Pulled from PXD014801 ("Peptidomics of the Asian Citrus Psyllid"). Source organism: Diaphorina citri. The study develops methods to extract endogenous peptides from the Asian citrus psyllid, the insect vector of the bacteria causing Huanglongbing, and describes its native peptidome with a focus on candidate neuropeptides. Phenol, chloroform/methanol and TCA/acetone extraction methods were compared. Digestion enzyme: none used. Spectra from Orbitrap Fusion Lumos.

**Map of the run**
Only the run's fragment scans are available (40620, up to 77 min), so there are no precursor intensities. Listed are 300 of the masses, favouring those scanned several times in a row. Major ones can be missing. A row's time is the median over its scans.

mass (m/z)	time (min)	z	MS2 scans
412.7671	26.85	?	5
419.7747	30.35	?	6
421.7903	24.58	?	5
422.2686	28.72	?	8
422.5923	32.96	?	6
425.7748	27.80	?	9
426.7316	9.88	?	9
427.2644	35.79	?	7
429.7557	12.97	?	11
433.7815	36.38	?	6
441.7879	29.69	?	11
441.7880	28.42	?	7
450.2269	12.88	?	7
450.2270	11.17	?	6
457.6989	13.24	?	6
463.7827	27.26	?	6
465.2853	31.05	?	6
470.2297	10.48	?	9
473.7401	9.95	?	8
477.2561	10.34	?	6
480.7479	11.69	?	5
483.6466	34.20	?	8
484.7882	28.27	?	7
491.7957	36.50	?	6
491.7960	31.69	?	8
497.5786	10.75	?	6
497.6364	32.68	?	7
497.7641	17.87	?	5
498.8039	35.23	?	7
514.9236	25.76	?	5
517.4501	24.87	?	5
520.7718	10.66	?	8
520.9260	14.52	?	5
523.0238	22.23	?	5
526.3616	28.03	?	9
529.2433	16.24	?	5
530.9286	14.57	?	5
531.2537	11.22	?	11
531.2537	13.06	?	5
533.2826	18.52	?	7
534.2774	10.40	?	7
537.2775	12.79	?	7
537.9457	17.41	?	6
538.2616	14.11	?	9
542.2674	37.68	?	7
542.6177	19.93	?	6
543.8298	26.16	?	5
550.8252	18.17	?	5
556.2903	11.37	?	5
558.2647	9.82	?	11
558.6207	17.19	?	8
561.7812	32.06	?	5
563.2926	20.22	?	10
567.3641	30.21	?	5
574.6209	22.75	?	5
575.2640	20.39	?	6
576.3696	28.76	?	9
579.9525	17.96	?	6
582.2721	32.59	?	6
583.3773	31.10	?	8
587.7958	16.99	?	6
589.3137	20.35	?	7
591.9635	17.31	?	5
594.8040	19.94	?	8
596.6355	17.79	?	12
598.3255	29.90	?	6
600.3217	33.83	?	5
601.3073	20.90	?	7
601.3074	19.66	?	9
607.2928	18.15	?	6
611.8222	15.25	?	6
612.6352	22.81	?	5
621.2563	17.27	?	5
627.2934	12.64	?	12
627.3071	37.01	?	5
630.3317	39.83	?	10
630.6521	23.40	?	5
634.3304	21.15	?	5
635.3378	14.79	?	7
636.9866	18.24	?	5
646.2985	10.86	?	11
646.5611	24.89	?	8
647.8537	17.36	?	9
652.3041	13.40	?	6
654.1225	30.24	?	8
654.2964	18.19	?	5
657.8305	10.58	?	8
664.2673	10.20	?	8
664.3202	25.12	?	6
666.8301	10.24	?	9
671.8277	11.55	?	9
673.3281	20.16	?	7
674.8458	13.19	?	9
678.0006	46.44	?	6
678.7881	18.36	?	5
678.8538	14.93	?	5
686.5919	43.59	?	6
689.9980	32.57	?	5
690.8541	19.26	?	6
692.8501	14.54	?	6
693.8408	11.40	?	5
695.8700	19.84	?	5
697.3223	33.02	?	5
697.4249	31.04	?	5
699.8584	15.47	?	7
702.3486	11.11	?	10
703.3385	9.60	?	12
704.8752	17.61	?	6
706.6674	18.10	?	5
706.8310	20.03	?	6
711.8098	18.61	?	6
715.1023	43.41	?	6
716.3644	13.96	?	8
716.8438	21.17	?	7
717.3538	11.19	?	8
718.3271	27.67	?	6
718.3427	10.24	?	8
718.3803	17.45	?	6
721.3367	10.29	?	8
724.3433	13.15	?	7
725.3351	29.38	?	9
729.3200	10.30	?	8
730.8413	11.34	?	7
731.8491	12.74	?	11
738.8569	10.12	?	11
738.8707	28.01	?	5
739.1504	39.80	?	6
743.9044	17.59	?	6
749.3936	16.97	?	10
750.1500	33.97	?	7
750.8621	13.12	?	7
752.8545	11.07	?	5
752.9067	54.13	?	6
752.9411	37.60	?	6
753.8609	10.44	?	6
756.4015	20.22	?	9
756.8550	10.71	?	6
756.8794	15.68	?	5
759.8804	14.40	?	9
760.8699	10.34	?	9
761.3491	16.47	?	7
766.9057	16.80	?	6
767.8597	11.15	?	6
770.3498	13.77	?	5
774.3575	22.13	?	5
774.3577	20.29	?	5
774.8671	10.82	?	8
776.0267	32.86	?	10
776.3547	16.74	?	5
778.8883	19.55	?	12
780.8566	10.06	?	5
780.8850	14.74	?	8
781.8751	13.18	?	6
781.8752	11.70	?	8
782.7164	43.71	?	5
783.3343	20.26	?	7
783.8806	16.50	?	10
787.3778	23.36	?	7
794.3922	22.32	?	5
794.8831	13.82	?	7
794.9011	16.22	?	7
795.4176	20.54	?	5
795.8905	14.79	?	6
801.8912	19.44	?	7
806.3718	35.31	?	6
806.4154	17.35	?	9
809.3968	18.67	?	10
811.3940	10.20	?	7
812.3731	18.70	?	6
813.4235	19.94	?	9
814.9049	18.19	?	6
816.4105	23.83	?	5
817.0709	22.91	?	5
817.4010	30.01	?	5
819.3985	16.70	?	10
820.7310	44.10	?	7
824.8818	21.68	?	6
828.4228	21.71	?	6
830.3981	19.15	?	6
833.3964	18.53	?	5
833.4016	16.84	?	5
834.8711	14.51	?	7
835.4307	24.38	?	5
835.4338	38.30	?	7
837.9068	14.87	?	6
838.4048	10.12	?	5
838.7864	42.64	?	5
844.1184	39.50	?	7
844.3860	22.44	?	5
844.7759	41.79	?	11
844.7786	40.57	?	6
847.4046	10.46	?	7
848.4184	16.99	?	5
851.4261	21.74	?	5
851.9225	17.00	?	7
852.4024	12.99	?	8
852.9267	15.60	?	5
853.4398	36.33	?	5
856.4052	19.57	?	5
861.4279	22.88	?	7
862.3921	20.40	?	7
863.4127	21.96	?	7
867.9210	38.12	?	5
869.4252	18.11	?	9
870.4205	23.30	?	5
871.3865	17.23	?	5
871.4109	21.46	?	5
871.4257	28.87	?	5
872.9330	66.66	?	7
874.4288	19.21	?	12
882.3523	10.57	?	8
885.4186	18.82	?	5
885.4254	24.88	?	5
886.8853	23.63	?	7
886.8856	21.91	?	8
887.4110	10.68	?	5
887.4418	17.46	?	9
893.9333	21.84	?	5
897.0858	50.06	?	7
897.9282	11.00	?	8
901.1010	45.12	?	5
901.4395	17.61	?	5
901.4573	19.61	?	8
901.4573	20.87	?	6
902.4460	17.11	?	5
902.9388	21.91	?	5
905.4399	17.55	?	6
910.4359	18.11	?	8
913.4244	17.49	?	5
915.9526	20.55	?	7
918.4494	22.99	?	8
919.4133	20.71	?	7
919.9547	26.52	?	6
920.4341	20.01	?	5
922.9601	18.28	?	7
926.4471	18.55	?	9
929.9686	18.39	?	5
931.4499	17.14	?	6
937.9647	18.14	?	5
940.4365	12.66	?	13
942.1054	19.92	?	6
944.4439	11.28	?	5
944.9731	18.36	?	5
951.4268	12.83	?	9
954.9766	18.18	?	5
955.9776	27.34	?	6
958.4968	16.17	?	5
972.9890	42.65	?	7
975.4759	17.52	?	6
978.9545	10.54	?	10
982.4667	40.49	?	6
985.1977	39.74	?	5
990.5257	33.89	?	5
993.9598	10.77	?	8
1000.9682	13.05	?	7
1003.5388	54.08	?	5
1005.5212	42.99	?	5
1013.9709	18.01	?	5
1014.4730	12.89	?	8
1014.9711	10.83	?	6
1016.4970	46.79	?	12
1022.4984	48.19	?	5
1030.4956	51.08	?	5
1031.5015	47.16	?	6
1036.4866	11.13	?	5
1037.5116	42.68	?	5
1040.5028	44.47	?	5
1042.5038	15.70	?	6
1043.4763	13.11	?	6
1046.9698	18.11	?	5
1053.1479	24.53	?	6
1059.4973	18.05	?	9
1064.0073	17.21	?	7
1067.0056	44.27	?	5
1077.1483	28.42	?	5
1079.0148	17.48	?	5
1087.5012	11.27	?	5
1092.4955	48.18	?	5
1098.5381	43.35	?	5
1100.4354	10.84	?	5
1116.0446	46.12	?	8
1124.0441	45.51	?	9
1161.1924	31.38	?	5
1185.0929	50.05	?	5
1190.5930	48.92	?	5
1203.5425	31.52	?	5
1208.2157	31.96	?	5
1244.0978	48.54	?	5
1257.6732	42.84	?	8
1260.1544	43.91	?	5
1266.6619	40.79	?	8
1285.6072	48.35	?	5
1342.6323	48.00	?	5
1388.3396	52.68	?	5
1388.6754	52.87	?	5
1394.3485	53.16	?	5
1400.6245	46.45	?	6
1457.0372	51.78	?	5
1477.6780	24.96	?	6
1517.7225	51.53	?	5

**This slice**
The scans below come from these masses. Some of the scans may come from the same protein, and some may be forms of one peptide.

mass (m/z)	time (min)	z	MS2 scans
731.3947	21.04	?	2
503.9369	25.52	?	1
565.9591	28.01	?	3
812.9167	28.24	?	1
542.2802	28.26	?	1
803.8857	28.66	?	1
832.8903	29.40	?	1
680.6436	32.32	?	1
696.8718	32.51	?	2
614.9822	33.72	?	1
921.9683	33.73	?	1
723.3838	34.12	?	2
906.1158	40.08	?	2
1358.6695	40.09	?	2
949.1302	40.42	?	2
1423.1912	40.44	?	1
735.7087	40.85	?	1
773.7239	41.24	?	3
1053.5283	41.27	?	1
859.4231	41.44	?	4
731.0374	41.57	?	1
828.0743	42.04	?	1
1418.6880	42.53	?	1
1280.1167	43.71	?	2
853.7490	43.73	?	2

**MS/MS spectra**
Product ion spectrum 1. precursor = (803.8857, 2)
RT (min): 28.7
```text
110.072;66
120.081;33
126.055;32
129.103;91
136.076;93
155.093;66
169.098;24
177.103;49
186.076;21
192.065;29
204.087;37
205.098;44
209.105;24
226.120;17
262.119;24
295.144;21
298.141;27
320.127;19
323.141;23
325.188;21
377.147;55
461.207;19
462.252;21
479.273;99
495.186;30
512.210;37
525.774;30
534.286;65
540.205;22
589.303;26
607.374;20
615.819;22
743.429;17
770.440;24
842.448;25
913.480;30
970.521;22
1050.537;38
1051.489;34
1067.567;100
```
Fragment matches:
- y1, 155.093
- y4, 479.273
- y5, 607.374
- y6, 770.440
- y8, 970.521
- y9, 1067.567
- y9^2, 534.286
- y10^2, 615.819
- b2, 205.098
- b3, 262.119
- b4, 377.147
- b5, 540.205
- y4-NH3, 462.252
- y9-NH3, 1050.537
- y9-NH3^2, 525.774
- a2, 177.103
- PA internal, 169.098
- PQ internal, 226.120
- PAE internal, 298.141
- FGD internal, 320.127
- PQV internal, 325.188
- YPAE internal, 461.207
- PAEYK internal, 589.303
- imm. H, 110.072
- imm. F, 120.081
- imm. Y, 136.076
Putative peptide: GFGDYPAEYKPQVH-[Amidated]
How sure: near certain

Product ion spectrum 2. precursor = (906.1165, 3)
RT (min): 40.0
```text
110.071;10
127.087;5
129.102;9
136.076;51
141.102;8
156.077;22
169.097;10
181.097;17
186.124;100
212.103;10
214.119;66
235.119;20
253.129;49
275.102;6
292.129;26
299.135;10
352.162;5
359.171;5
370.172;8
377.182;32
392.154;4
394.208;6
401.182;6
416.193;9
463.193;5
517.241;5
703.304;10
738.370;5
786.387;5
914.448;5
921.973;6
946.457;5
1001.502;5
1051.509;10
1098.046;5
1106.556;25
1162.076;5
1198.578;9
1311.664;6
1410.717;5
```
Fragment matches:
- y1, 156.077
- y2, 253.129
- y3, 416.193
- y6, 786.387
- y7, 914.448
- y8, 1051.509
- y9, 1198.578
- y10, 1311.664
- y11, 1410.717
- y15^2, 921.973
- y19^2, 1106.556
- b2, 214.119
- b3, 377.182
- y2-H2O, 235.119
- y19-NH3^2, 1098.046
- y20-NH3^2, 1162.076
- b3-H2O, 359.171
- a2, 186.124
- PN internal, 212.103
- YQ internal, 292.129
- PNS internal, 299.135
- PNSA internal, 370.172
- PNSAF internal, 517.241
- imm. H, 110.071
- imm. Y, 136.076
Putative peptide: NVYQPNSAFADVVIFHQNKQYPH
How sure: near certain

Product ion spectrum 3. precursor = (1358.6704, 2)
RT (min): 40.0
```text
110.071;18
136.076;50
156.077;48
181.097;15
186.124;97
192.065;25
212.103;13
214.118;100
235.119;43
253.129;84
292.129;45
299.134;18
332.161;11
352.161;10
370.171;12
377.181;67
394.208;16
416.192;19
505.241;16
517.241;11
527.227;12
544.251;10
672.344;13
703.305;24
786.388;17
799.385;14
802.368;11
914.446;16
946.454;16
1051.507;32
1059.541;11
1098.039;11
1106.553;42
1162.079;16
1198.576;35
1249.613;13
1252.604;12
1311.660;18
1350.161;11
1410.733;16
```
Same neutral mass as scan 2, in a different charge state and at about the same time. Shared peaks include that scan's y3, y6, y7, y8, y9, y10, y11 and y19^2.
Fragment matches:
- y1, 156.077
- y2, 253.129
- y3, 416.192
- y4, 544.251
- y5, 672.344
- y6, 786.388
- y7, 914.446
- y8, 1051.507
- y9, 1198.576
- y10, 1311.660
- y11, 1410.733
- y19^2, 1106.553
- b2, 214.118
- b3, 377.181
- b4, 505.241
- y2-H2O, 235.119
- y4-NH3, 527.227
- y19-NH3^2, 1098.039
- a2, 186.124
- prec-NH3^2, 1350.161
- PN internal, 212.103
- YQ internal, 292.129
- PNS internal, 299.134
- PNSA internal, 370.171
- PNSAF internal, 517.241
- imm. H, 110.071
- imm. Y, 136.076
Putative peptide: NVYQPNSAFADVVIFHQNKQYPH
How sure: near certain

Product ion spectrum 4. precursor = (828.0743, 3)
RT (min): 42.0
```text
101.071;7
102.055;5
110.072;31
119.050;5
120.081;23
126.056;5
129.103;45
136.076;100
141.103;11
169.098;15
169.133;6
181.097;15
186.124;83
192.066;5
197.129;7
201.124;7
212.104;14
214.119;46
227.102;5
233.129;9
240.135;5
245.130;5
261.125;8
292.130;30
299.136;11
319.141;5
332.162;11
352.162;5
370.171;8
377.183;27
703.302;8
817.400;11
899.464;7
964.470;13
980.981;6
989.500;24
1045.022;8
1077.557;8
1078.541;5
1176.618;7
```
Against scan 3, the neutral mass is about 234.13 Da lighter. Recurring here: that scan's b2 and b3. Moved by the same mass, divided by the ion's charge: scan 3's y8 to 817.400 (y6 here), y9 to 964.470 (y7 here), y10 to 1077.557 (y8 here), y11 to 1176.618 (y9 here), y19^2 to 989.500 (y17^2 here).
Fragment matches:
- y6, 817.400
- y7, 964.470
- y8, 1077.557
- y9, 1176.618
- y17^2, 989.500
- b2, 214.119
- b3, 377.183
- y2-H2O, 292.130
- y5-NH3^2, 332.162
- y17-NH3^2, 980.981
- y18-NH3^2, 1045.022
- b19-NH3^2, 1078.541
- a2, 186.124
- PN internal, 212.104
- PNS internal, 299.136
- PNSA internal, 370.171
- imm. Q, 101.071
- imm. H, 110.072
- imm. F, 120.081
- imm. Y, 136.076
Putative peptide: NVYQPNSAFADVVIFHQNKQY
How sure: very likely

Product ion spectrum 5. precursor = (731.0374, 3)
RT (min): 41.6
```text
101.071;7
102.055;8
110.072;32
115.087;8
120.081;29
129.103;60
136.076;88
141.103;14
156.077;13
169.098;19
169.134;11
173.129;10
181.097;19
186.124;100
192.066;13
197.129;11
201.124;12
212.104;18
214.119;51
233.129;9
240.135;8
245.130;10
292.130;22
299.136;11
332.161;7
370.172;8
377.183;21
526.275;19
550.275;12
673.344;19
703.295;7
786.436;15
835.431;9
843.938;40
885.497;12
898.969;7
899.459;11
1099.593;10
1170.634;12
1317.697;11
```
Relative to scan 4, this peptide measures about 291.11 Da lighter. The peaks in common include that scan's b2 and b3. Moved by the same mass, divided by the ion's charge: scan 4's y7 to 673.344 (y5 here), y8 to 786.436 (y6 here), y9 to 885.497 (y7 here), y17^2 to 843.938 (y15^2 here).
Fragment matches:
- y4, 526.275
- y5, 673.344
- y6, 786.436
- y7, 885.497
- y9, 1099.593
- y10, 1170.634
- y11, 1317.697
- y15^2, 843.938
- b2, 214.119
- b3, 377.183
- y1-H2O, 129.103
- y15-NH3^2, 835.431
- y16-NH3^2, 899.459
- a2, 186.124
- PN internal, 212.104
- YQ internal, 292.130
- PNS internal, 299.136
- PNSA internal, 370.172
- imm. Q, 101.071
- imm. H, 110.072
- imm. F, 120.081
- imm. Y, 136.076
Putative peptide: NVYQPNSAFADVVIFHQNK
How sure: near certain

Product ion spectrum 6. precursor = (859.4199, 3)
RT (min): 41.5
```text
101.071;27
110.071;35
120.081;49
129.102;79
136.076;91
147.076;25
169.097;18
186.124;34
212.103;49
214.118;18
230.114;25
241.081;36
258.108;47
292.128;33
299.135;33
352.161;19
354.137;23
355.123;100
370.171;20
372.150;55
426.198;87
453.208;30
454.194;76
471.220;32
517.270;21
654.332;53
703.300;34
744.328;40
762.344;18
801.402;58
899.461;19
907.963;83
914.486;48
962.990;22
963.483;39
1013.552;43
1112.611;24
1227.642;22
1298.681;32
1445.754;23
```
Fragment matches:
- y1, 147.076
- y4, 517.270
- y5, 654.332
- y6, 801.402
- y7, 914.486
- y8, 1013.552
- y9, 1112.611
- y10, 1227.642
- y11, 1298.681
- y12, 1445.754
- y16^2, 907.963
- b2, 258.108
- b3, 372.150
- b4, 471.220
- b6, 762.344
- y16-NH3^2, 899.461
- y17-H2O^2, 962.990
- y17-NH3^2, 963.483
- b2-NH3, 241.081
- b3-H2O, 354.137
- b3-NH3, 355.123
- b4-H2O, 453.208
- b4-NH3, 454.194
- b6-H2O, 744.328
- a1, 101.071
- a2, 230.114
- NV-CO internal, 186.124
- PN internal, 212.103
- NV internal, 214.118
- YQ internal, 292.128
- PNS internal, 299.135
- PNSA internal, 370.171
- imm. H, 110.071
- imm. F, 120.081
- imm. Y, 136.076
Putative peptide: QENVYQPNSAFADVVIFHQNKQ
How sure: near certain

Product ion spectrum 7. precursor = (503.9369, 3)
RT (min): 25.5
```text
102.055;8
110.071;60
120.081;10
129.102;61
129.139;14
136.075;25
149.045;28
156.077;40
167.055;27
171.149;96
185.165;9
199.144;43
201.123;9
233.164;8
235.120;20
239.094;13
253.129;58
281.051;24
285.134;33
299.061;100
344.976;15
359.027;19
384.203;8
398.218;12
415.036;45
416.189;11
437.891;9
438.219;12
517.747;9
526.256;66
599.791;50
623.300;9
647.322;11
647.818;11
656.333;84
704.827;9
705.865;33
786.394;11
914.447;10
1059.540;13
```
Compared with scan 3, the neutral mass is about 1206.54 Da lighter. Recurring here: scan 3's y1, y2, y3, y6 and y7.
Fragment matches:
- y1, 156.077
- y2, 253.129
- y3, 416.189
- y6, 786.394
- y7, 914.447
- y8^2, 526.256
- y9^2, 599.791
- y10^2, 656.333
- y10^3, 437.891
- y11^2, 705.865
- b2, 199.144
- y2-H2O, 235.120
- y8-NH3^2, 517.747
- y10-NH3^2, 647.818
- a2, 171.149
- FH internal, 285.134
- IFH internal, 398.218
- imm. H, 110.071
- imm. F, 120.081
- imm. Y, 136.075
Putative peptide: VVIFHQNKQYPH
How sure: near certain

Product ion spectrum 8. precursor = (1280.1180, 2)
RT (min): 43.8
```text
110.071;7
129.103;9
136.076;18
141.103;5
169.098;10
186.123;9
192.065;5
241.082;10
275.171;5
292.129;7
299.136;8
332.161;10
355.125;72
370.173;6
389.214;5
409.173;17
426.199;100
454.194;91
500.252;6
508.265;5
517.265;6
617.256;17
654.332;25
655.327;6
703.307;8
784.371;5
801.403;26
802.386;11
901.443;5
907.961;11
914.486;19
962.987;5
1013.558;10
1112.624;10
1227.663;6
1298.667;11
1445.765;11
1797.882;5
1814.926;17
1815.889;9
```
Against scan 6, this peptide measures about 17.02 Da lighter. The peaks in common include scan 6's y6, y7, y8, y9, y10, y11, y12 and y16^2. Shifted by that mass: scan 6's b3 to 355.125, b4 to 454.194.
Fragment matches:
- y2, 275.171
- y3, 389.214
- y4, 517.265
- y5, 654.332
- y6, 801.403
- y7, 914.486
- y8, 1013.558
- y9, 1112.624
- y10, 1227.663
- y11, 1298.667
- y12, 1445.765
- y16, 1814.926
- y16^2, 907.961
- b2, 241.082
- b3, 355.125
- b4, 454.194
- b5, 617.256
- y4-NH3, 500.252
- y6-NH3, 784.371
- y16-NH3, 1797.882
- y17-H2O^2, 962.987
- a4, 426.199
- YQ internal, 292.129
- PNS internal, 299.136
- PNSA internal, 370.173
- HQNK internal, 508.265
- imm. H, 110.071
- imm. Y, 136.076
Putative peptide: [Gln->pyro-Glu]-QENVYQPNSAFADVVIFHQNKQ
How sure: near certain

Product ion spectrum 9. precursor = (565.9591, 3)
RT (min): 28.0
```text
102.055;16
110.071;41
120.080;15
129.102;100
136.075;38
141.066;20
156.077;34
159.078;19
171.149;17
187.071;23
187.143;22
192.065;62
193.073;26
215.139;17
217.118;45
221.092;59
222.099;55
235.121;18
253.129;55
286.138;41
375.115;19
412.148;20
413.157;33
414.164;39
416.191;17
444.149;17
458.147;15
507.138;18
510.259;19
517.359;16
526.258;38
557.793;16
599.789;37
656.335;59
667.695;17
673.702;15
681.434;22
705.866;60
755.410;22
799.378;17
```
Compared with scan 7, this peptide measures about 186.07 Da heavier. Recurring here: that scan's y1, y2, y3, y8^2, y9^2, y10^2 and y11^2.
Fragment matches:
- y1, 156.077
- y2, 253.129
- y3, 416.191
- y8^2, 526.258
- y9^2, 599.789
- y10^2, 656.335
- y11^2, 705.866
- y12^2, 755.410
- b2, 187.071
- b3, 286.138
- a2, 159.078
- imm. H, 110.071
- imm. F, 120.080
- imm. Y, 136.075
Putative peptide: ADVVIFHQNKQYPH
How sure: near certain

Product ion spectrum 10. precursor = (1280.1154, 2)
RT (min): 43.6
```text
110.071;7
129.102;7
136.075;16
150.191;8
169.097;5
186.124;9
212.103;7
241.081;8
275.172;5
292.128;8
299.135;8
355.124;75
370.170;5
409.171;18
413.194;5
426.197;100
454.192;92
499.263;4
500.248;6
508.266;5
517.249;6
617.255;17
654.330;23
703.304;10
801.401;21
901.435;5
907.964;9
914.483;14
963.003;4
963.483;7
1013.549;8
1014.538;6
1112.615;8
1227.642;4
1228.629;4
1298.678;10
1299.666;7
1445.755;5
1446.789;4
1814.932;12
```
The same precursor as scan 8 and at about the same time. The peaks in common include scan 8's y7, y8, y9, y10, y11, y12, y16 and y16^2.
Fragment matches:
- y2, 275.172
- y5, 654.330
- y6, 801.401
- y7, 914.483
- y8, 1013.549
- y9, 1112.615
- y10, 1227.642
- y11, 1298.678
- y12, 1445.755
- y16, 1814.932
- y16^2, 907.964
- b2, 241.081
- b3, 355.124
- b4, 454.192
- b5, 617.255
- y4-H2O, 499.263
- y4-NH3, 500.248
- y17-NH3^2, 963.483
- a4, 426.197
- PN internal, 212.103
- YQ internal, 292.128
- PNS internal, 299.135
- PNSA internal, 370.170
- FHQ internal, 413.194
- imm. H, 110.071
- imm. Y, 136.075
Putative peptide: [Gln->pyro-Glu]-QENVYQPNSAFADVVIFHQNKQ
How sure: near certain

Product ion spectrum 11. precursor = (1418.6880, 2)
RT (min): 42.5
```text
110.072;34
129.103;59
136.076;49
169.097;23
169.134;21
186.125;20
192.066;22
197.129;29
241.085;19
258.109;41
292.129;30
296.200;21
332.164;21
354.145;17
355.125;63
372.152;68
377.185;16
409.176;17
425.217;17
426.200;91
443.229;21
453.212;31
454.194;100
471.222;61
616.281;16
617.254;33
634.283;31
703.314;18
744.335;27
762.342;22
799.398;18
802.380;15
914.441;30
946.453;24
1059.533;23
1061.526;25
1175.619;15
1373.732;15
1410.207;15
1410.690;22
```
Against scan 6, this peptide measures about 260.12 Da heavier. The peaks in common include scan 6's b2, b3, b4 and b6. Shifted by that mass: scan 6's y5 to 914.441 (y7 here), y6 to 1061.526 (y8 here).
Fragment matches:
- y7, 914.441
- y8, 1061.526
- b2, 258.109
- b3, 372.152
- b4, 471.222
- b5, 634.283
- b6, 762.342
- b2-NH3, 241.085
- b3-H2O, 354.145
- b3-NH3, 355.125
- b4-H2O, 453.212
- b4-NH3, 454.194
- b5-NH3, 617.254
- b6-H2O, 744.335
- YQ internal, 292.129
- NVY internal, 377.185
- imm. H, 110.072
- imm. Y, 136.076
Putative peptide: QENVYQPNSAFADVVIFHQNKQYP
How sure: very likely

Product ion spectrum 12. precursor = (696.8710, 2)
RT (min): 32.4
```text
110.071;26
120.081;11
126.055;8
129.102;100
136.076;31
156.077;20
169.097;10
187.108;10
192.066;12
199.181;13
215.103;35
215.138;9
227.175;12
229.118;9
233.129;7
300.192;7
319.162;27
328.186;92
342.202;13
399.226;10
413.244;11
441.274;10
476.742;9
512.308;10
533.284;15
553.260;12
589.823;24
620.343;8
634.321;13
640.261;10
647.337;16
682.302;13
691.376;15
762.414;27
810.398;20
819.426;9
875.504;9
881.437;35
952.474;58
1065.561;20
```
Fragment matches:
- y3, 319.162
- y5, 553.260
- y6, 682.302
- y7, 810.398
- y8, 881.437
- y9, 952.474
- y9^2, 476.742
- y10, 1065.561
- y10^2, 533.284
- y11^2, 589.823
- y12^2, 647.337
- b2, 215.103
- b3, 328.186
- b4, 441.274
- b5, 512.308
- a2, 187.108
- a3, 300.192
- LL-CO internal, 199.181
- LL internal, 227.175
- DL internal, 229.118
- DLL internal, 342.202
- imm. F, 120.081
Putative peptide: VDLLAAKESFKGD
How sure: near certain

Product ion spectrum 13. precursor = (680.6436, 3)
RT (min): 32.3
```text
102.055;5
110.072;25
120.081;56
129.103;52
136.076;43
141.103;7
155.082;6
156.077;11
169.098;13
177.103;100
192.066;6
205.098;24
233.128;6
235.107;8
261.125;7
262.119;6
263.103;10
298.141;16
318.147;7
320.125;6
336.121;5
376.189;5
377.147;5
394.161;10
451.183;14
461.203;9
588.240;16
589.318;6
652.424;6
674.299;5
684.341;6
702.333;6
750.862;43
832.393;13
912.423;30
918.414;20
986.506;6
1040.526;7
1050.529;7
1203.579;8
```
Against scan 1, this peptide measures about 433.15 Da heavier. Shared peaks include scan 1's b2, b3 and b4. Moved by the same mass, divided by the ion's charge: scan 1's y1 to 588.240 (y5 here), y4 to 912.423 (y8 here), y5 to 1040.526 (y9 here), y6 to 1203.579 (y10 here), y9^2 to 750.862 (y13^2 here).
Fragment matches:
- y3, 394.161
- y4, 451.183
- y5, 588.240
- y8, 912.423
- y9, 1040.526
- y10, 1203.579
- y12^2, 702.333
- y13^2, 750.862
- y14^2, 832.393
- y16^2, 918.414
- b2, 205.098
- b3, 262.119
- b4, 377.147
- a2, 177.103
- PA-CO internal, 141.103
- GP internal, 155.082
- PA internal, 169.098
- YP-CO internal, 233.128
- YP internal, 261.125
- PAE internal, 298.141
- GPY internal, 318.147
- FGD internal, 320.125
- GDY internal, 336.121
- YPAE internal, 461.203
- imm. E, 102.055
- imm. H, 110.072
- imm. F, 120.081
- imm. Y, 136.076
Putative peptide: GFGDYPAEYKPQVHGPYD
How sure: near certain

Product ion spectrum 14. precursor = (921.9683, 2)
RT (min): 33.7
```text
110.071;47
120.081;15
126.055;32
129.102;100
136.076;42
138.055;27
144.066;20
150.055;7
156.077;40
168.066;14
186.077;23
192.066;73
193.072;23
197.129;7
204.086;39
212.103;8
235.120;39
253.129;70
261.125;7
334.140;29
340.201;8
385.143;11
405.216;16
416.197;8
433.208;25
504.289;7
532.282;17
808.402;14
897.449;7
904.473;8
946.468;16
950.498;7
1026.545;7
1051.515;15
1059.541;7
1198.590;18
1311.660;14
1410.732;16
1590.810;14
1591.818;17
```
Compared with scan 9, the neutral mass is about 147.07 Da heavier. The peaks in common include scan 9's y1, y2 and y3. Moved by the same mass: scan 9's b2 to 334.140 (b3 here), b3 to 433.208 (b4 here).
Fragment matches:
- y1, 156.077
- y2, 253.129
- y3, 416.197
- y8, 1051.515
- y9, 1198.590
- y10, 1311.660
- y11, 1410.732
- b3, 334.140
- b4, 433.208
- b5, 532.282
- b13, 1590.810
- y2-H2O, 235.120
- a4, 405.216
- YP internal, 261.125
- imm. H, 110.071
- imm. F, 120.081
- imm. Y, 136.076
- b13 iso1, 1591.818
Putative peptide: FADVVIFHQNKQYPH
How sure: near certain

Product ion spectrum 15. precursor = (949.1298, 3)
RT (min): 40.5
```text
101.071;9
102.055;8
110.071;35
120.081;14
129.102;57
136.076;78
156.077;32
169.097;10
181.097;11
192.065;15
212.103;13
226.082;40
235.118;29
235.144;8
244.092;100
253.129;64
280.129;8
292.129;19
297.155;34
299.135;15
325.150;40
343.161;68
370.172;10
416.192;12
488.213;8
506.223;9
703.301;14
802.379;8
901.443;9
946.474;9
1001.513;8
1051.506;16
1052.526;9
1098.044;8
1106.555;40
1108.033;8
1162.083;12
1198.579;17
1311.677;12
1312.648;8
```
Against scan 2, this peptide measures about 129.04 Da heavier. Shared peaks include that scan's y1, y2, y3, y8, y9 and y19^2. Moved by the same mass: scan 2's b2 to 343.161 (b3 here), b3 to 506.223 (b4 here).
Fragment matches:
- y1, 156.077
- y2, 253.129
- y3, 416.192
- y8, 1051.506
- y9, 1198.579
- y19^2, 1106.555
- b2, 244.092
- b3, 343.161
- b4, 506.223
- y2-H2O, 235.118
- y19-NH3^2, 1098.044
- b2-H2O, 226.082
- b3-H2O, 325.150
- b4-H2O, 488.213
- a1, 102.055
- PN internal, 212.103
- YQ internal, 292.129
- PNS internal, 299.135
- PNSA internal, 370.172
- imm. Q, 101.071
- imm. H, 110.071
- imm. F, 120.081
- imm. Y, 136.076
Putative peptide: ENVYQPNSAFADVVIFHQNKQYPH
How sure: very likely

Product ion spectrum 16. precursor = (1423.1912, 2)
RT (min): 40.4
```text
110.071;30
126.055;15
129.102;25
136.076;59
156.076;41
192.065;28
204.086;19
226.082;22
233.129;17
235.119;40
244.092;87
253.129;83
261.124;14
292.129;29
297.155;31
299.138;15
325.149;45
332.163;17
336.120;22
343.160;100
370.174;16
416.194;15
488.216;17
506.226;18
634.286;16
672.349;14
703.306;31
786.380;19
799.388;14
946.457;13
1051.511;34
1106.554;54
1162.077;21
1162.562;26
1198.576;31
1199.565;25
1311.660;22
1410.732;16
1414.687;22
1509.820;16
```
The same neutral mass as scan 15, at another charge and at about the same time. The peaks in common include scan 15's b3, b4, y1, y2, y3, y8, y9 and y19^2.
Fragment matches:
- y1, 156.076
- y2, 253.129
- y3, 416.194
- y5, 672.349
- y6, 786.380
- y8, 1051.511
- y9, 1198.576
- y10, 1311.660
- y11, 1410.732
- y12, 1509.820
- y19^2, 1106.554
- b2, 244.092
- b3, 343.160
- b4, 506.226
- b5, 634.286
- y2-H2O, 235.119
- y20-NH3^2, 1162.077
- b2-H2O, 226.082
- b3-H2O, 325.149
- b4-H2O, 488.216
- prec-NH3^2, 1414.687
- YP-CO internal, 233.129
- YP internal, 261.124
- YQ internal, 292.129
- PNS internal, 299.138
- PNSA internal, 370.174
- imm. H, 110.071
- imm. Y, 136.076
Putative peptide: ENVYQPNSAFADVVIFHQNKQYPH
How sure: near certain

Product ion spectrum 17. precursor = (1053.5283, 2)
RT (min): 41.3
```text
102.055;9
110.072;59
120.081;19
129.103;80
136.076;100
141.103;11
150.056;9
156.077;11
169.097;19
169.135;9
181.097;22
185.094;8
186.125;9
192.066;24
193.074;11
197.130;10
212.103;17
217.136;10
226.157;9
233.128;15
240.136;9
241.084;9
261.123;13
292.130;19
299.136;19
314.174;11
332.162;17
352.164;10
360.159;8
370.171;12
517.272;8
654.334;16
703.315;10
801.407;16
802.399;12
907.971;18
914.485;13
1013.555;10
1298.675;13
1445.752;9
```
Against scan 6, the neutral mass is about 470.20 Da lighter. Recurring here: that scan's y4, y5, y6, y7, y8, y11, y12 and y16^2.
Fragment matches:
- y4, 517.272
- y5, 654.334
- y6, 801.407
- y7, 914.485
- y8, 1013.555
- y11, 1298.675
- y12, 1445.752
- y16^2, 907.971
- b2, 292.130
- PN internal, 212.103
- PNS internal, 299.136
- DVV internal, 314.174
- PNSA internal, 370.171
- imm. H, 110.072
- imm. F, 120.081
- imm. Y, 136.076
Putative peptide: YQPNSAFADVVIFHQNKQ
How sure: near certain

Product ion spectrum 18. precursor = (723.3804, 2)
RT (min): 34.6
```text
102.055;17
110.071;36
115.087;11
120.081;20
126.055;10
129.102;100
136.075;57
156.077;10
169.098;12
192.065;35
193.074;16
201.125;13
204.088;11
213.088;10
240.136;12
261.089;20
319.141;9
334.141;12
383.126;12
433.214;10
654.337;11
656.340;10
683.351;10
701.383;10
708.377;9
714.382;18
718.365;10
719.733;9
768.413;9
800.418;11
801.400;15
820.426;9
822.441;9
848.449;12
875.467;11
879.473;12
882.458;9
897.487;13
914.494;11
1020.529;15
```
Relative to scan 14, the neutral mass is about 397.18 Da lighter. Recurring here: that scan's b3 and b4. Moved by the same mass: that scan's y8 to 654.337 (y5 here), y9 to 801.400 (y6 here), y10 to 914.494 (y7 here).
Fragment matches:
- y5, 654.337
- y6, 801.400
- y7, 914.494
- b3, 334.141
- b4, 433.214
- prec-H2O^2, 714.382
- imm. H, 110.071
- imm. F, 120.081
Putative peptide: FADVVIFHQNKQ
How sure: very likely

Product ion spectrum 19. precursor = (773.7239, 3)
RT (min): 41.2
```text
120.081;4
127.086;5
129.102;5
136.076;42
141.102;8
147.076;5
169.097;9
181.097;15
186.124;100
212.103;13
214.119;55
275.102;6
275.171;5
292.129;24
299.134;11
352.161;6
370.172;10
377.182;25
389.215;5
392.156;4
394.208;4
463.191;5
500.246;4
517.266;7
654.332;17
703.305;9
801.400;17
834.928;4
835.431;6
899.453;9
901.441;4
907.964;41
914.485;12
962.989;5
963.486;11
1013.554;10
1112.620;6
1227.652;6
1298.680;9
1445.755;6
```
Relative to scan 5, this peptide measures about 128.06 Da heavier. Recurring here: that scan's b2 and b3. Shifted by that mass: scan 5's y4 to 654.332 (y5 here), y5 to 801.400 (y6 here), y6 to 914.485 (y7 here), y7 to 1013.554 (y8 here), y9 to 1227.652 (y10 here).
Fragment matches:
- y1, 147.076
- y2, 275.171
- y3, 389.215
- y5, 654.332
- y6, 801.400
- y7, 914.485
- y8, 1013.554
- y9, 1112.620
- y10, 1227.652
- y11, 1298.680
- y12, 1445.755
- y16^2, 907.964
- b2, 214.119
- b3, 377.182
- y4-NH3, 500.246
- y16-NH3^2, 899.453
- y17-H2O^2, 962.989
- y17-NH3^2, 963.486
- a2, 186.124
- PN internal, 212.103
- YQ internal, 292.129
- PNS internal, 299.134
- PNSA internal, 370.172
- imm. F, 120.081
- imm. Y, 136.076
Putative peptide: NVYQPNSAFADVVIFHQNKQ
How sure: near certain

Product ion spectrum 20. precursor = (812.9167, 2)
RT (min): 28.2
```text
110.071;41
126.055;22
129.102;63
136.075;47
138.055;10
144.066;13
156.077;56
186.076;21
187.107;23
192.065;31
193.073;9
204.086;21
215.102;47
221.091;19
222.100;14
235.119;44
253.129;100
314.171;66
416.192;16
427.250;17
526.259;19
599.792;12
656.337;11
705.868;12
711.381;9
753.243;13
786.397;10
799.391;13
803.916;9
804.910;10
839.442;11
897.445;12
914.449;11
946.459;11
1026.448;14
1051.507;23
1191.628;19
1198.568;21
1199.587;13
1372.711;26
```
Compared with scan 9, this peptide measures about 71.04 Da lighter. Recurring here: scan 9's y1, y2, y3, y8^2, y9^2, y10^2 and y11^2. Shifted by that mass: scan 9's b3 to 215.102 (b2 here).
Fragment matches:
- y1, 156.077
- y2, 253.129
- y3, 416.192
- y6, 786.397
- y7, 914.449
- y8, 1051.507
- y8^2, 526.259
- y9, 1198.568
- y9^2, 599.792
- y10^2, 656.337
- y11^2, 705.868
- b2, 215.102
- b3, 314.171
- b4, 427.250
- b6, 711.381
- b7, 839.442
- b11, 1372.711
- y2-H2O, 235.119
- b10-H2O, 1191.628
- a2, 187.107
- prec-H2O^2, 803.916
- imm. H, 110.071
- imm. Y, 136.075
Putative peptide: DVVIFHQNKQYPH
How sure: near certain

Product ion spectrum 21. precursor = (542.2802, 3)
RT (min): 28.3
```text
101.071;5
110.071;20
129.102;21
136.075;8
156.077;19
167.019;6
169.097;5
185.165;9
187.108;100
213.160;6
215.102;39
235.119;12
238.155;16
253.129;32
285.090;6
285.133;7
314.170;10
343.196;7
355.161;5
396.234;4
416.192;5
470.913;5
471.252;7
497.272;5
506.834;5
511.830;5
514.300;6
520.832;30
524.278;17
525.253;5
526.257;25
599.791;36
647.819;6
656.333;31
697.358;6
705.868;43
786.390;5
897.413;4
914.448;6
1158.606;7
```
Same neutral mass as scan 20, at another charge and at about the same time. Recurring here: that scan's y2, y3, y6, y7, y8^2, y9^2, y10^2 and y11^2.
Fragment matches:
- y1, 156.077
- y2, 253.129
- y3, 416.192
- y6, 786.390
- y7, 914.448
- y8^2, 526.257
- y9^2, 599.791
- y10^2, 656.333
- y11^2, 705.868
- y11^3, 470.913
- b2, 215.102
- b3, 314.170
- y2-H2O, 235.119
- y7-NH3, 897.413
- y10-NH3^2, 647.819
- y11-NH3^2, 697.358
- a2, 187.108
- VI-CO internal, 185.165
- VI internal, 213.160
- FH internal, 285.133
- imm. Q, 101.071
- imm. H, 110.071
- imm. Y, 136.075
Putative peptide: DVVIFHQNKQYPH
How sure: near certain

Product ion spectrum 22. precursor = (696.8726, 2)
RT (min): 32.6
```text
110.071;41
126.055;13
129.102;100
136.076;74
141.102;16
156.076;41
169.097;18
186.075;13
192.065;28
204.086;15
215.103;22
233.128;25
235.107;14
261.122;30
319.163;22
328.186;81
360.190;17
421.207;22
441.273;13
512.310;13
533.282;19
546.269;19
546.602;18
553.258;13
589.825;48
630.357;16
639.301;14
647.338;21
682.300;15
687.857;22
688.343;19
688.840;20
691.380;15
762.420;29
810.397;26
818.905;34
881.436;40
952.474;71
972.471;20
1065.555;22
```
The same precursor as scan 12 and at about the same time. The peaks in common include that scan's y6, y7, y8, y9, y10, y10^2, y11^2 and y12^2.
Fragment matches:
- y3, 319.163
- y5, 553.258
- y6, 682.300
- y7, 810.397
- y8, 881.436
- y9, 952.474
- y10, 1065.555
- y10^2, 533.282
- y11^2, 589.825
- y12^2, 647.338
- b2, 215.103
- b3, 328.186
- b4, 441.273
- b5, 512.310
- b12^2, 630.357
- SF internal, 235.107
Putative peptide: VDLLAAKESFKGD
How sure: near certain

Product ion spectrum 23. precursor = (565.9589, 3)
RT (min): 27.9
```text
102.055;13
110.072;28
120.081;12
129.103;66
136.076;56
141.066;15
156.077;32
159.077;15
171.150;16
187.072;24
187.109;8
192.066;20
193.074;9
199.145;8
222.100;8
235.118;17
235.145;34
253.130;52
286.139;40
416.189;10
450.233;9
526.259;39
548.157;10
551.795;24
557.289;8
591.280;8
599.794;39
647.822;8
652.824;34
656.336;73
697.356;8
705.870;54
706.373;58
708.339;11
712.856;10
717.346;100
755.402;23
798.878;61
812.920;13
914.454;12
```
Same precursor as scan 9 and at about the same time. The peaks in common include scan 9's b3, y1, y2, y8^2, y9^2, y10^2, y11^2 and y12^2.
Fragment matches:
- y1, 156.077
- y2, 253.130
- y7, 914.454
- y8^2, 526.259
- y9^2, 599.794
- y10^2, 656.336
- y11^2, 705.870
- y12^2, 755.402
- y13^2, 812.920
- b2, 187.072
- b3, 286.139
- y2-H2O, 235.118
- y9-NH3^2, 591.280
- y10-NH3^2, 647.822
- y11-NH3^2, 697.356
- a2, 159.077
- VV-CO internal, 171.150
- VV internal, 199.145
- imm. H, 110.072
- imm. F, 120.081
- imm. Y, 136.076
- y11^2 iso1, 706.373
Putative peptide: ADVVIFHQNKQYPH
How sure: near certain

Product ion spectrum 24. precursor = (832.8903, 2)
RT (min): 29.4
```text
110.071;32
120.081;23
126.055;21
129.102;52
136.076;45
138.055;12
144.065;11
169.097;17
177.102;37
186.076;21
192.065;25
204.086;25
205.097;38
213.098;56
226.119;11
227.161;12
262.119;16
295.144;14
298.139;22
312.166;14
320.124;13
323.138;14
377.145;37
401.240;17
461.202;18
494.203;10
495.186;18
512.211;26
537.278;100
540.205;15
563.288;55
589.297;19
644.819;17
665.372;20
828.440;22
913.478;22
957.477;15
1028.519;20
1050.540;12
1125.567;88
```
Compared with scan 13, the neutral mass is about 375.14 Da lighter. Recurring here: that scan's b2, b3 and b4. Shifted by that mass, divided by the ion's charge: scan 13's y5 to 213.098 (y2 here), y8 to 537.278 (y5 here), y9 to 665.372 (y6 here), y10 to 828.440 (y7 here), y13^2 to 563.288 (y10^2 here).
Fragment matches:
- y2, 213.098
- y3, 312.166
- y5, 537.278
- y6, 665.372
- y7, 828.440
- y8, 957.477
- y9, 1028.519
- y10, 1125.567
- y10^2, 563.288
- y11^2, 644.819
- b2, 205.097
- b3, 262.119
- b4, 377.145
- b5, 540.205
- a2, 177.102
- a5, 512.211
- PA internal, 169.097
- PQ internal, 226.119
- PAE internal, 298.139
- FGD internal, 320.124
- YPAE internal, 461.202
- PAEYK internal, 589.297
- imm. H, 110.071
- imm. F, 120.081
- imm. Y, 136.076
Putative peptide: GFGDYPAEYKPQVHG
How sure: near certain

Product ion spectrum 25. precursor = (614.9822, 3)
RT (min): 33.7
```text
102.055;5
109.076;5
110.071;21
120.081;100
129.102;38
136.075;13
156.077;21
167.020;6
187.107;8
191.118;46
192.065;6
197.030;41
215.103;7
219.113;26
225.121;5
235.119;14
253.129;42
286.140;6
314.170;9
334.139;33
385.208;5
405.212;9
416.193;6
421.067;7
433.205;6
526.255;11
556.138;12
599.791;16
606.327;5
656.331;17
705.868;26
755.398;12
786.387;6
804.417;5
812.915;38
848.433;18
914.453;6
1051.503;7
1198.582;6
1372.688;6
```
Same neutral mass as scan 14, in a different charge state and at about the same time. The peaks in common include scan 14's b3, b4, y1, y2, y3, y8 and y9.
Fragment matches:
- y1, 156.077
- y2, 253.129
- y3, 416.193
- y6, 786.387
- y7, 914.453
- y8, 1051.503
- y8^2, 526.255
- y9, 1198.582
- y9^2, 599.791
- y10^2, 656.331
- y11^2, 705.868
- y12^2, 755.398
- y13^2, 812.915
- y14^2, 848.433
- b2, 219.113
- b3, 334.139
- b4, 433.205
- y2-H2O, 235.119
- a2, 191.118
- a4, 405.212
- DV-CO internal, 187.107
- DV internal, 215.103
- ADV internal, 286.140
- DVV internal, 314.170
- ADVV internal, 385.208
- imm. H, 110.071
- imm. F, 120.081
- imm. Y, 136.075
Putative peptide: FADVVIFHQNKQYPH
How sure: near certain

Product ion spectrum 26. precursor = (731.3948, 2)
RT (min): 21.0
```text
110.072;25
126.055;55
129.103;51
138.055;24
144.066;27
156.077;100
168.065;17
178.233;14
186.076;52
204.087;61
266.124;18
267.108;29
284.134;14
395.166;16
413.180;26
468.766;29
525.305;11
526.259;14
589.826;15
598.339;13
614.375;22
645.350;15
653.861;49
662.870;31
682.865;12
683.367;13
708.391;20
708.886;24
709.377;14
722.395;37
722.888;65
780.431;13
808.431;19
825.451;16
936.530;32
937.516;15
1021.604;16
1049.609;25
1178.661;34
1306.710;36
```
Fragment matches:
- y1, 156.077
- y2, 284.134
- y3, 413.180
- y4, 526.259
- y11^2, 682.865
- b7, 808.431
- b8, 936.530
- b8^2, 468.766
- b9, 1049.609
- b9^2, 525.305
- b10, 1178.661
- b10^2, 589.826
- b11, 1306.710
- b11^2, 653.861
- y2-H2O, 266.124
- y2-NH3, 267.108
- y3-H2O, 395.166
- b11-NH3^2, 645.350
- a7, 780.431
- prec-H2O^2, 722.395
- prec-NH3^2, 722.888
- imm. H, 110.072
- y11^2 iso1, 683.367
Putative peptide: PPRETNIKIEQH
How sure: near certain

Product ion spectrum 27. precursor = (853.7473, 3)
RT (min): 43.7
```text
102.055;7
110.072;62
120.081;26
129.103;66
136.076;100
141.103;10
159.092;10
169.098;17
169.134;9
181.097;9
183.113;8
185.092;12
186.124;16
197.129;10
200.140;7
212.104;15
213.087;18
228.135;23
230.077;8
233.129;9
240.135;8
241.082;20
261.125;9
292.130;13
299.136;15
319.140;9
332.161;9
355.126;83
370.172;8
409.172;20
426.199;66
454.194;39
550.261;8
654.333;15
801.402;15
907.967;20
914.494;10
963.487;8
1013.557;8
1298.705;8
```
Same neutral mass as scan 8, in a different charge state and at about the same time. The peaks in common include that scan's b2, b3, b4, y5, y6, y7, y8 and y16^2.
Fragment matches:
- y5, 654.333
- y6, 801.402
- y7, 914.494
- y8, 1013.557
- y16^2, 907.967
- b2, 241.082
- b3, 355.126
- b4, 454.194
- y17-NH3^2, 963.487
- a2, 213.087
- a4, 426.199
- PN internal, 212.104
- YQ internal, 292.130
- PNS internal, 299.136
- PNSA internal, 370.172
- imm. E, 102.055
- imm. H, 110.072
- imm. F, 120.081
- imm. Y, 136.076
Putative peptide: [Gln->pyro-Glu]-QENVYQPNSAFADVVIFHQNKQ
How sure: very likely

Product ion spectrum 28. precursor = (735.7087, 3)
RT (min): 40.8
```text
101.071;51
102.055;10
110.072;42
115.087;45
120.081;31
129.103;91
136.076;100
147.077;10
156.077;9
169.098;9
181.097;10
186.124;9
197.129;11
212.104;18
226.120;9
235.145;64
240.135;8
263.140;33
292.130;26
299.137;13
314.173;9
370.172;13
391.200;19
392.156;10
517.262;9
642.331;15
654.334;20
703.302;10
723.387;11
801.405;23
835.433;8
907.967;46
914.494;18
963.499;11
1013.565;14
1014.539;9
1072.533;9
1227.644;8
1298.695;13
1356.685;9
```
Compared with scan 17, this peptide measures about 99.06 Da heavier. The peaks in common include that scan's y5, y6, y7, y8, y11 and y16^2. Moved by the same mass: scan 17's b2 to 391.200 (b3 here).
Fragment matches:
- y1, 147.077
- y5, 654.334
- y6, 801.405
- y7, 914.494
- y8, 1013.565
- y10, 1227.644
- y11, 1298.695
- y12^2, 723.387
- y16^2, 907.967
- b2, 263.140
- b3, 391.200
- a2, 235.145
- PN internal, 212.104
- QP internal, 226.120
- YQ internal, 292.130
- PNS internal, 299.137
- DVV internal, 314.173
- PNSA internal, 370.172
- imm. Q, 101.071
- imm. H, 110.072
- imm. F, 120.081
- imm. Y, 136.076
Putative peptide: VYQPNSAFADVVIFHQNKQ
How sure: near certain

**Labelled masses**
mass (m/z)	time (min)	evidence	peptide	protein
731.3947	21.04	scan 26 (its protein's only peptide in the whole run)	PPRETNIKIEQH	Protein lethal(2)essential for life-like (A0A1S3DSB7) (rests on one peptide)
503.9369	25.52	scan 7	VVIFHQNKQYPH	LOW QUALITY PROTEIN: homeobox protein 2-like (A0A3Q0J9Q9)
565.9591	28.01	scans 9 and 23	ADVVIFHQNKQYPH	LOW QUALITY PROTEIN: homeobox protein 2-like (A0A3Q0J9Q9)
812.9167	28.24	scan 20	DVVIFHQNKQYPH	LOW QUALITY PROTEIN: homeobox protein 2-like (A0A3Q0J9Q9)
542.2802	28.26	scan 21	DVVIFHQNKQYPH	LOW QUALITY PROTEIN: homeobox protein 2-like (A0A3Q0J9Q9)
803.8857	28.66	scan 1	GFGDYPAEYKPQVH-[Amidated]	ATP synthase subunit f, mitochondrial (A0A3Q0J3B7)
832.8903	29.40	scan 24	GFGDYPAEYKPQVHG	ATP synthase subunit f, mitochondrial (A0A3Q0J3B7)
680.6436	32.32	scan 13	GFGDYPAEYKPQVHGPYD	ATP synthase subunit f, mitochondrial (A0A3Q0J3B7)
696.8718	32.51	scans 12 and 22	VDLLAAKESFKGD	Myosin heavy chain, muscle-like (A0A3Q0IZQ4)
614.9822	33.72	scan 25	FADVVIFHQNKQYPH	LOW QUALITY PROTEIN: homeobox protein 2-like (A0A3Q0J9Q9)
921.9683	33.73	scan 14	FADVVIFHQNKQYPH	LOW QUALITY PROTEIN: homeobox protein 2-like (A0A3Q0J9Q9)
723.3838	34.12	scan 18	FADVVIFHQNKQ	LOW QUALITY PROTEIN: homeobox protein 2-like (A0A3Q0J9Q9)
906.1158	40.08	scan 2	NVYQPNSAFADVVIFHQNKQYPH	LOW QUALITY PROTEIN: homeobox protein 2-like (A0A3Q0J9Q9)
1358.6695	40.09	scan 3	NVYQPNSAFADVVIFHQNKQYPH	LOW QUALITY PROTEIN: homeobox protein 2-like (A0A3Q0J9Q9)
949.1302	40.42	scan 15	ENVYQPNSAFADVVIFHQNKQYPH	LOW QUALITY PROTEIN: homeobox protein 2-like (A0A3Q0J9Q9)
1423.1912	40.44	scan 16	ENVYQPNSAFADVVIFHQNKQYPH	LOW QUALITY PROTEIN: homeobox protein 2-like (A0A3Q0J9Q9)
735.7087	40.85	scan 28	VYQPNSAFADVVIFHQNKQ	LOW QUALITY PROTEIN: homeobox protein 2-like (A0A3Q0J9Q9)
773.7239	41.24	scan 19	NVYQPNSAFADVVIFHQNKQ	LOW QUALITY PROTEIN: homeobox protein 2-like (A0A3Q0J9Q9)
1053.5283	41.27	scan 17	YQPNSAFADVVIFHQNKQ	LOW QUALITY PROTEIN: homeobox protein 2-like (A0A3Q0J9Q9)
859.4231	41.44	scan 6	QENVYQPNSAFADVVIFHQNKQ	LOW QUALITY PROTEIN: homeobox protein 2-like (A0A3Q0J9Q9)
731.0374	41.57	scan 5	NVYQPNSAFADVVIFHQNK	LOW QUALITY PROTEIN: homeobox protein 2-like (A0A3Q0J9Q9)
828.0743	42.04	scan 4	NVYQPNSAFADVVIFHQNKQY	LOW QUALITY PROTEIN: homeobox protein 2-like (A0A3Q0J9Q9)
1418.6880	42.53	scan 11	QENVYQPNSAFADVVIFHQNKQYP	LOW QUALITY PROTEIN: homeobox protein 2-like (A0A3Q0J9Q9)
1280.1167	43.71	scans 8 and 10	[Gln->pyro-Glu]-QENVYQPNSAFADVVIFHQNKQ	LOW QUALITY PROTEIN: homeobox protein 2-like (A0A3Q0J9Q9)
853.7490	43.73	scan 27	[Gln->pyro-Glu]-QENVYQPNSAFADVVIFHQNKQ	LOW QUALITY PROTEIN: homeobox protein 2-like (A0A3Q0J9Q9)

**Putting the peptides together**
- Scans 1, 13 and 24: 3 peptides of ATP synthase subunit f, mitochondrial (LOC103511755, A0A3Q0J3B7). These scans cover residues 2-19 of its 107 residues.
- Scans 2, 3, 4, 5, 6, 7, 8, 9, 10, 11, 14, 15, 16, 17, 18, 19, 20, 21, 23, 25, 27 and 28: 14 peptides of LOW QUALITY PROTEIN: homeobox protein 2-like (LOC108253070, A0A3Q0J9Q9). These scans cover residues 134-158 of its 1155 residues.